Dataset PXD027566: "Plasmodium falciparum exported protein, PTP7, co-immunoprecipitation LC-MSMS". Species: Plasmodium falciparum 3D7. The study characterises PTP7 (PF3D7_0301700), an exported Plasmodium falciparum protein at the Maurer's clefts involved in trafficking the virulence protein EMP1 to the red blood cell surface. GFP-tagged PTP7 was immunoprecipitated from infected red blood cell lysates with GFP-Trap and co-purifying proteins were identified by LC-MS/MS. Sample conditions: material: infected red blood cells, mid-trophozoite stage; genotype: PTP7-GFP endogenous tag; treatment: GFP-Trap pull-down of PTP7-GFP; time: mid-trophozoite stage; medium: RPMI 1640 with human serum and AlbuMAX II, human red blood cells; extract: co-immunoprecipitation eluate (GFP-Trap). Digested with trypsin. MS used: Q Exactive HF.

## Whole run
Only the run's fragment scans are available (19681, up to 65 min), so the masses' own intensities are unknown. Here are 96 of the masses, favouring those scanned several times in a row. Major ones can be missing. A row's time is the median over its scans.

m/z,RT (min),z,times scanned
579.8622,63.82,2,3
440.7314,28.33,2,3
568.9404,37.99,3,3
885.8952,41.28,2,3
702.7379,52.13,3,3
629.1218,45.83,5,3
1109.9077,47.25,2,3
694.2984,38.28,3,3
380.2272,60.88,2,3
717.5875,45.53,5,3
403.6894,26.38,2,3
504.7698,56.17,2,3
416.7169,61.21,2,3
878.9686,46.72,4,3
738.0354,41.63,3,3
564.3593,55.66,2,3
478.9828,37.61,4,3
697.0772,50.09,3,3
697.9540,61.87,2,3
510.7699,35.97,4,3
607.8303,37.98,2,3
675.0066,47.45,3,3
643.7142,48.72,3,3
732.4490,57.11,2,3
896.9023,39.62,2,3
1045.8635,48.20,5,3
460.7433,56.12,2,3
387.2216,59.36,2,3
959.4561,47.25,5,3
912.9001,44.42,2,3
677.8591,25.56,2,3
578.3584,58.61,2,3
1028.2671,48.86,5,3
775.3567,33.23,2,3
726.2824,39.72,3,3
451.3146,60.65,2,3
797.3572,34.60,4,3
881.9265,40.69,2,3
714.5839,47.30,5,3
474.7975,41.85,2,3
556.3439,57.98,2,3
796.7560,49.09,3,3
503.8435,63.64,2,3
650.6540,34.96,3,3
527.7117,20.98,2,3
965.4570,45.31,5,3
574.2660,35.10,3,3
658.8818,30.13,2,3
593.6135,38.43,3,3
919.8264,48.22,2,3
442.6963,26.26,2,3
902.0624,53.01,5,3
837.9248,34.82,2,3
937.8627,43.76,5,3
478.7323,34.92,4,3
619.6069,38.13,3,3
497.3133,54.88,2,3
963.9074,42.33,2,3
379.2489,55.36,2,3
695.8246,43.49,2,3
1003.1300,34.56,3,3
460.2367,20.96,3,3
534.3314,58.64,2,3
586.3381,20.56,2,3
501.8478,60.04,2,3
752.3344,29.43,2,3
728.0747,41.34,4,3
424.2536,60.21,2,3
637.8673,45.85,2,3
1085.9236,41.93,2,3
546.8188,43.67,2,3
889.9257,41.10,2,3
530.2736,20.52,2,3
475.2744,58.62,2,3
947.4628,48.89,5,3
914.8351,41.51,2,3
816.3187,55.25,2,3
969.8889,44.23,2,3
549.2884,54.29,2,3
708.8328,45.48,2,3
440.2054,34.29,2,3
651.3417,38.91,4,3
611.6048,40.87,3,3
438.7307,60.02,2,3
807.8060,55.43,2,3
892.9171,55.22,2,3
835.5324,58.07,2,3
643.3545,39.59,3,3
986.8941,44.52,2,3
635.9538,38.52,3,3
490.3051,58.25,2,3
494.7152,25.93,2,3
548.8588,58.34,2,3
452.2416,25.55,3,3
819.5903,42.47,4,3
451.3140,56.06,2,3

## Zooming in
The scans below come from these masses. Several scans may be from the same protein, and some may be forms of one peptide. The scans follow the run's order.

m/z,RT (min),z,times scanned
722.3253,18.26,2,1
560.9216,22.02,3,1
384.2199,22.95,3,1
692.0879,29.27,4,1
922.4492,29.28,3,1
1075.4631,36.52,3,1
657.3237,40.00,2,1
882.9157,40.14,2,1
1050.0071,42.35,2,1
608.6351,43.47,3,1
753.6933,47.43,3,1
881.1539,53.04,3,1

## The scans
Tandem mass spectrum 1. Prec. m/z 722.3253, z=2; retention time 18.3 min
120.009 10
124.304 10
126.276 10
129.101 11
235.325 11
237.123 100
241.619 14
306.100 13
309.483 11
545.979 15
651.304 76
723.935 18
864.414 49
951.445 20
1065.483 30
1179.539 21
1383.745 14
Assignment: TYNNSNVTSSSNR (prob. 90%)
From: Plasmodium RESA N-terminal domain-containing protein (PF3D7_0801000, Q8IAK9)
Ion assignments: {"a2": 237.123, "y6": 651.304, "y8": 864.414, "y9": 951.445, "y10": 1065.483, "y11": 1179.539}

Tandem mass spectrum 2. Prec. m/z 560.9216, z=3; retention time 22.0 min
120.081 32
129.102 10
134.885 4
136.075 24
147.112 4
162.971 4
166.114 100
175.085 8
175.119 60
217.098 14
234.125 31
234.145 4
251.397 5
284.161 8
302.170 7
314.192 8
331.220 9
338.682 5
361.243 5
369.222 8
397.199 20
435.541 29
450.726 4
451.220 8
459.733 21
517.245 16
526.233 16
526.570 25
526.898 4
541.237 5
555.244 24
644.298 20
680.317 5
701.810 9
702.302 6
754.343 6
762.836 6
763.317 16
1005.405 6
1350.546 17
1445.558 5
Assignment: NFDDRDQNVMDRR (prob. 70%); else something unlisted (prob. 30%)
From: Plasmodium RESA N-terminal domain-containing protein (PF3D7_0801000, Q8IAK9), if the peptide is right
Ion assignments: {"imm. F": 120.081, "y2²⁺": 166.114, "y1": 175.119, "a2": 234.125, "y2-NH3": 314.192, "y2": 331.220, "y5²⁺": 338.682, "y10³⁺": 435.541, "y7-H2O²⁺": 450.726, "y7-NH3²⁺": 451.220, "y7²⁺": 459.733, "y8²⁺": 517.245, "precursor-NH3³⁺": 555.244, "y10-NH3²⁺": 644.298, "y11-NH3²⁺": 701.810, "b8": 1005.405, "b11": 1350.546}

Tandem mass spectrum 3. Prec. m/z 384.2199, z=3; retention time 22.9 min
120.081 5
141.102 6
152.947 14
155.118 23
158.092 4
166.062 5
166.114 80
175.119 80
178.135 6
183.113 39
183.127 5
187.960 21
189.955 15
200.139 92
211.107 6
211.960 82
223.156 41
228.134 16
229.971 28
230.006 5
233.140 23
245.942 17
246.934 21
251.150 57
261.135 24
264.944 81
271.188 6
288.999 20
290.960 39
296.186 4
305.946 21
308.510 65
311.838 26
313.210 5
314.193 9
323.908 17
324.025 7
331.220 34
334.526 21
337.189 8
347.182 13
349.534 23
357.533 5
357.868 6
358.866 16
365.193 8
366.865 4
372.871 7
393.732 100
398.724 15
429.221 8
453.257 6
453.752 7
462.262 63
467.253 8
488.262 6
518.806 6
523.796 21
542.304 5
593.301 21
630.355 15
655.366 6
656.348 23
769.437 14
Assignment: NLHLNIDRR (prob. 99%)
From: RNA-binding protein 8A, putative (PF3D7_1406000, Q8IM34)
Ion assignments: {"y1-NH3": 158.092, "y2²⁺": 166.114, "y1": 175.119, "a2": 200.139, "b2-NH3": 211.107, "b2": 228.134, "y7³⁺": 308.510, "y2-H2O": 313.210, "y2-NH3": 314.193, "y2": 331.220, "y5²⁺": 337.189, "b3-H2O": 347.182, "b3": 365.193, "y6²⁺": 393.732, "y3-NH3": 429.221, "y7-H2O²⁺": 453.257, "y7-NH3²⁺": 453.752, "y7²⁺": 462.262, "y8²⁺": 518.806, "y4-NH3": 542.304, "y5-H2O": 655.366, "y5-NH3": 656.348, "y6-NH3": 769.437}

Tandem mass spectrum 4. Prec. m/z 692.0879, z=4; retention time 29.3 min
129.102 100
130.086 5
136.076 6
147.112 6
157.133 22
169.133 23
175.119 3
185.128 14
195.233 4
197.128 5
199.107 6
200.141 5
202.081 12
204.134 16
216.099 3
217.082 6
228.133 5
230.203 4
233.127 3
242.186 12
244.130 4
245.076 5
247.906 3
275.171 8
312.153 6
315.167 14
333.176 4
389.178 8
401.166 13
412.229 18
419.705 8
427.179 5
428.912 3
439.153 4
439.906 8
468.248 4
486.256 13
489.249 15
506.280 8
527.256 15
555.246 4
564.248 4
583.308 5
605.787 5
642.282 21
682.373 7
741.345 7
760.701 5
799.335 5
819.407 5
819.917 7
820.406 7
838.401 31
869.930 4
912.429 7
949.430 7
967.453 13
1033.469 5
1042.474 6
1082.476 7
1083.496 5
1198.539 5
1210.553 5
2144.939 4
Assignment: LKDEPVDDNTSNILKDEPVDDHAGK via the M+1 peak (prob. 90%); else LKDEPVDDN(+0.98)TSNILKDEPVDDHAGK (prob. 5%)
From: Plasmodium RESA N-terminal domain-containing protein (PF3D7_0801000, Q8IAK9)
Ion assignments, taking the likeliest candidate: {"y1-H2O": 129.102, "y1-NH3": 130.086, "y1": 147.112, "int. PV-CO": 169.133, "int. PV": 197.128, "int. NI-CO": 200.141, "int. SN": 202.081, "y2": 204.134, "int. NT": 216.099, "int. DE-CO": 217.082, "int. NI": 228.133, "b2": 242.186, "int. KD": 244.130, "int. DE": 245.076, "y3": 275.171, "int. PVD": 312.153, "int. SNI": 315.167, "b6-NH3²⁺": 333.176, "y4": 412.229, "y8²⁺": 419.705, "int. PVDD": 427.179, "int. DDHA": 439.153, "b4-H2O": 468.248, "b4": 486.256, "y5": 527.256, "b5": 583.308, "y11²⁺": 605.787, "y6": 642.282, "b6": 682.373, "y7": 741.345, "y15²⁺": 819.407, "y8": 838.401, "y16²⁺": 869.930, "b8": 912.429, "y9-H2O": 949.430, "y9": 967.453, "y19-NH3²⁺": 1033.469, "y10": 1082.476, "y11": 1210.553}

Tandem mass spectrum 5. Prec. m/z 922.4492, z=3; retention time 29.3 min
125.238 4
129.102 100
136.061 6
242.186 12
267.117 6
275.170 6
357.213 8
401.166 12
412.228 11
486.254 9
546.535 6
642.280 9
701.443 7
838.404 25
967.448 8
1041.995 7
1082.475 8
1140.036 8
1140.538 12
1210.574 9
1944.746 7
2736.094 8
Assignment: LKDEPVDDNTSNILKDEPVDDHAGK via the M+1 peak (prob. 85%); else something unlisted (prob. 15%)
From: Plasmodium RESA N-terminal domain-containing protein (PF3D7_0801000, Q8IAK9)
Ion assignments: {"y1-H2O": 129.102, "b2": 242.186, "y3": 275.170, "b3": 357.213, "y4": 412.228, "b4": 486.254, "y6": 642.280, "y8": 838.404, "y9": 967.448, "y19²⁺": 1041.995, "y10": 1082.475, "y21²⁺": 1140.036, "y21²⁺ 13C": 1140.538, "y11": 1210.574}

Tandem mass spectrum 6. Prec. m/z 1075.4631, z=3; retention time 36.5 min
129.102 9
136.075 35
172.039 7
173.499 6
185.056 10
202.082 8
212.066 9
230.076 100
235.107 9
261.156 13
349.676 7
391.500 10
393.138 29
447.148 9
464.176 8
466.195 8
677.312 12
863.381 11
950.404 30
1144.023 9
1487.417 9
Assignment: DNYASEQEYFDRGEQLNDVSADNNTSNK via the M+1 peak (prob. 90%)
From: Plasmodium RESA N-terminal domain-containing protein (PF3D7_0801000, Q8IAK9)
Ion assignments: {"y1-H2O": 129.102, "imm. Y": 136.075, "a2": 202.082, "b2-H2O": 212.066, "b2": 230.076, "int. YA": 235.107, "y2": 261.156, "b3": 393.138, "b4-NH3": 447.148, "b4": 464.176, "y6": 677.312, "y8": 863.381, "y9": 950.404, "y20²⁺": 1144.023}

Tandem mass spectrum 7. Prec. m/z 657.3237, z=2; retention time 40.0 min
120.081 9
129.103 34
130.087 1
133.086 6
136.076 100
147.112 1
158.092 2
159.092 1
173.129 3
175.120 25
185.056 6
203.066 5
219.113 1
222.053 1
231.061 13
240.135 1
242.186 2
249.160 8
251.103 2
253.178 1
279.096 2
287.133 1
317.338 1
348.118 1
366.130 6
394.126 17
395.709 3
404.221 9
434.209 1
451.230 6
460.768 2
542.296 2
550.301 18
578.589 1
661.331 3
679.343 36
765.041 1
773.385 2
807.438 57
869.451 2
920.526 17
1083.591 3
Assignment: DDYIKEVFER (prob. 99%)
From: RNA-binding protein 8A, putative (PF3D7_1406000, Q8IM34)
Ion assignments: {"imm. F": 120.081, "imm. Y": 136.076, "y1-NH3": 158.092, "y1": 175.120, "a2": 203.066, "b2": 231.061, "int. IK": 242.186, "y2-NH3": 287.133, "a3": 366.130, "b3": 394.126, "y6-NH3²⁺": 395.709, "y6²⁺": 404.221, "y3-NH3": 434.209, "y3": 451.230, "y7²⁺": 460.768, "y8²⁺": 542.296, "y4": 550.301, "y5-H2O": 661.331, "y5": 679.343, "y6": 807.438, "y7": 920.526, "y8": 1083.591}

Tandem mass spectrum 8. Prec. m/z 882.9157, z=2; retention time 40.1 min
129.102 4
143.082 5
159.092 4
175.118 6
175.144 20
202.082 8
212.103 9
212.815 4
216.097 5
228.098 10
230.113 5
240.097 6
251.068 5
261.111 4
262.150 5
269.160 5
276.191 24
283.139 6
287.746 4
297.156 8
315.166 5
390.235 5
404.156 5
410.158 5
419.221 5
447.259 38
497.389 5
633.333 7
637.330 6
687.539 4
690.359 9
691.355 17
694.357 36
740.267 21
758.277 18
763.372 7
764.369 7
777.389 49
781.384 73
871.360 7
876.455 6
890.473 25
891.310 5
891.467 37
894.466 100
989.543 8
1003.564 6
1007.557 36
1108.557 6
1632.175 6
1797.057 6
Assignment: no reliable match

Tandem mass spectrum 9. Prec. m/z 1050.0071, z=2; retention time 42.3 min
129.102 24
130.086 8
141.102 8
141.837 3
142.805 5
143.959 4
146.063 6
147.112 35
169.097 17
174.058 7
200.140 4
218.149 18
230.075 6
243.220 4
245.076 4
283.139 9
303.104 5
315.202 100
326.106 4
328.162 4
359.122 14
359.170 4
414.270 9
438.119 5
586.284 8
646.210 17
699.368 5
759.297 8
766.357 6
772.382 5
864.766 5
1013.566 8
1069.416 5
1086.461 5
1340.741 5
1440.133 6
Assignment: (+42.01)-MEDNNLNNVLKNDEVPAK (prob. 99%)
From: RNA-binding protein 8A, putative (PF3D7_1406000, Q8IM34)
Ion assignments: {"y1-H2O": 129.102, "y1-NH3": 130.086, "int. PA-CO": 141.102, "a1": 146.063, "y1": 147.112, "int. PA": 169.097, "b1": 174.058, "y2-H2O": 200.140, "y2": 218.149, "int. DN": 230.075, "int. ED": 245.076, "y3": 315.202, "int. NNV": 328.162, "int. EDN": 359.122, "y4": 414.270, "b5": 646.210, "b6": 759.297, "y7": 772.382, "y9": 1013.566, "b9-NH3": 1069.416}

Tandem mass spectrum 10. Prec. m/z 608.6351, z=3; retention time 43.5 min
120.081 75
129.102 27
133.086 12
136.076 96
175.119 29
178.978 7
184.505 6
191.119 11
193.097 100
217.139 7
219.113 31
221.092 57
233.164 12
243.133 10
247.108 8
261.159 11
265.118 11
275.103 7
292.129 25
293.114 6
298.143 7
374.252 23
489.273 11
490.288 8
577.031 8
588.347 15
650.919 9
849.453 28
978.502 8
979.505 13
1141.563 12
Assignment: GYAFLEYENFVDAKR via the M+2 peak (prob. 99%)
From: RNA-binding protein 8A, putative (PF3D7_1406000, Q8IM34)
Ion assignments: {"imm. F": 120.081, "imm. Y": 136.076, "y1": 175.119, "int. AF-CO": 191.119, "a2": 193.097, "int. AF": 219.113, "b2": 221.092, "int. FL-CO": 233.164, "int. LE": 243.133, "int. FL": 261.159, "int. EY-CO": 265.118, "int. EY-H2O": 275.103, "b3": 292.129, "int. EY": 293.114, "y3": 374.252, "y4": 489.273, "y5": 588.347, "y7": 849.453, "y8": 978.502, "y8 13C": 979.505, "y9": 1141.563}

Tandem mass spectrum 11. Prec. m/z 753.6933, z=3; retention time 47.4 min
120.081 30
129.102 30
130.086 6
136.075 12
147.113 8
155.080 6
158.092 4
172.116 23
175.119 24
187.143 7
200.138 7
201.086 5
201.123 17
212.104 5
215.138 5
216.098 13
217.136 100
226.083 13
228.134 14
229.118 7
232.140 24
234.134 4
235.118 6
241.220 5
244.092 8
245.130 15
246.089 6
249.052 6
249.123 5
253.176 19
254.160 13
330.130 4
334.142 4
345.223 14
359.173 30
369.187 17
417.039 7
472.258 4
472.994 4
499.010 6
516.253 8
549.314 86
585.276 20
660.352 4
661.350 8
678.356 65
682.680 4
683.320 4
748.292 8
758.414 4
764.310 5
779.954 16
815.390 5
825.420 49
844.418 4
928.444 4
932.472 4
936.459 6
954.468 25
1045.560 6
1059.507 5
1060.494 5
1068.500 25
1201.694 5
Assignment: MINLKDETNMNEFEGFLGR via the M+1 peak (prob. 98%)
From: Plasmodium RESA N-terminal domain-containing protein (PF3D7_0801000, Q8IAK9)
Ion assignments: {"imm. F": 120.081, "y1-NH3": 158.092, "y1": 175.119, "int. IN-CO": 200.138, "int. TN": 216.098, "a2": 217.136, "int. NE-H2O": 226.083, "int. IN": 228.134, "y2": 232.140, "int. NE": 244.092, "b2": 245.130, "int. NM": 246.089, "y3": 345.223, "b3": 359.173, "b4": 472.258, "y5": 549.314, "y6-H2O": 660.352, "y6-H2O 13C": 661.350, "y6": 678.356, "y7": 825.420, "b7": 844.418, "b8-NH3": 928.444, "y8-H2O": 936.459, "y8": 954.468, "b9": 1059.507, "y9": 1068.500}

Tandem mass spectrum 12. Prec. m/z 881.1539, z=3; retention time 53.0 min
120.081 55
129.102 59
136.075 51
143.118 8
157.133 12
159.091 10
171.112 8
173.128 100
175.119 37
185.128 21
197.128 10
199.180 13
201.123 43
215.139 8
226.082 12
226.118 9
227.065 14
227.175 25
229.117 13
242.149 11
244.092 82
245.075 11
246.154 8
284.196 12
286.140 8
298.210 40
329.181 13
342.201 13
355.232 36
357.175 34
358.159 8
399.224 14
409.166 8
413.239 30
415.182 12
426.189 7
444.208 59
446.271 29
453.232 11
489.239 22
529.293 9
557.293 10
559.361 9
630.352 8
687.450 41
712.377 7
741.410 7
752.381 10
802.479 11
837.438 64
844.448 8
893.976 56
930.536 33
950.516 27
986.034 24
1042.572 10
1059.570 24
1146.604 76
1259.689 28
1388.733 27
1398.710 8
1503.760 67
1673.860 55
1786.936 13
Assignment: SLQDIIAILGIDELSEQDKLTVAR via the M+1 peak (prob. 99%)
From: ATP synthase subunit beta (PF3D7_1235700, Q8I0V2)
Ion assignments: {"int. LG-CO": 143.118, "int. IA-CO": 157.133, "int. LG": 171.112, "a2": 173.128, "y1": 175.119, "int. IA": 185.128, "int. LT-H2O": 197.128, "int. II-CO": 199.180, "b2": 201.123, "int. LT": 215.139, "int. DE-H2O": 227.065, "int. II": 227.175, "int. DI": 229.117, "int. LQ": 242.149, "int. QD": 244.092, "int. DE": 245.075, "y2": 246.154, "int. ILG": 284.196, "int. GID": 286.140, "int. IIA": 298.210, "b3": 329.181, "int. DII": 342.201, "int. AILG": 355.232, "int. LQD": 357.175, "int. IDE": 358.159, "int. LGID": 399.224, "int. DIIA": 413.239, "int. GIDE": 415.182, "b4": 444.208, "y4": 446.271, "a5": 529.293, "b5": 557.293, "y5": 559.361, "y11²⁺": 630.352, "y6": 687.450, "b7": 741.410, "y13²⁺": 752.381, "y7": 802.479, "y15²⁺": 837.438, "y16²⁺": 893.976, "y8": 930.536, "y17²⁺": 950.516, "y18²⁺": 986.034, "y19²⁺": 1042.572, "y9": 1059.570, "y10": 1146.604, "y11": 1259.689, "y12": 1388.733, "y13": 1503.760, "y15": 1673.860, "y16": 1786.936}

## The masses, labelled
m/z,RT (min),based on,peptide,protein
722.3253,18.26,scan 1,TYNNSNVTSSSNR,Plasmodium RESA N-terminal domain-containing protein (Q8IAK9)
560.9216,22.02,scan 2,NFDDRDQNVMDRR (uncertain),"Plasmodium RESA N-terminal domain-containing protein (Q8IAK9), if the peptide is right"
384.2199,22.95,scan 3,NLHLNIDRR,"RNA-binding protein 8A, putative (Q8IM34)"
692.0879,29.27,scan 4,LKDEPVDDNTSNILKDEPVDDHAGK via the M+1 peak,Plasmodium RESA N-terminal domain-containing protein (Q8IAK9)
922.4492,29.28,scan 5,LKDEPVDDNTSNILKDEPVDDHAGK via the M+1 peak,Plasmodium RESA N-terminal domain-containing protein (Q8IAK9)
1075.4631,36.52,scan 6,DNYASEQEYFDRGEQLNDVSADNNTSNK via the M+1 peak,Plasmodium RESA N-terminal domain-containing protein (Q8IAK9)
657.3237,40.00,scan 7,DDYIKEVFER,"RNA-binding protein 8A, putative (Q8IM34)"
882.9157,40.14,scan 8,unassigned,-
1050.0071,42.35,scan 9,(+42.01)-MEDNNLNNVLKNDEVPAK,"RNA-binding protein 8A, putative (Q8IM34)"
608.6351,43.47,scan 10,GYAFLEYENFVDAKR via the M+2 peak,"RNA-binding protein 8A, putative (Q8IM34)"
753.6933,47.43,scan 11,MINLKDETNMNEFEGFLGR via the M+1 peak,Plasmodium RESA N-terminal domain-containing protein (Q8IAK9)
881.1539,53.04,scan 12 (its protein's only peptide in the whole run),SLQDIIAILGIDELSEQDKLTVAR via the M+1 peak,ATP synthase subunit beta (Q8I0V2) (rests on one peptide)

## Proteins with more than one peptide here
- Scans 1, 4, 5, 6 and 11: 4 peptides of Plasmodium RESA N-terminal domain-containing protein (PF3D7_0801000, Q8IAK9). These scans cover residues 180-198, 303-330, 383-407 and 1047-1059 of its 1219 residues. Scan 2 may belong here too.
- Scans 3, 7, 9 and 10: 4 peptides of RNA-binding protein 8A, putative (PF3D7_1406000, Q8IM34). These scans cover residues 1-18, 36-45, 51-59 and 65-79 of its 107 residues.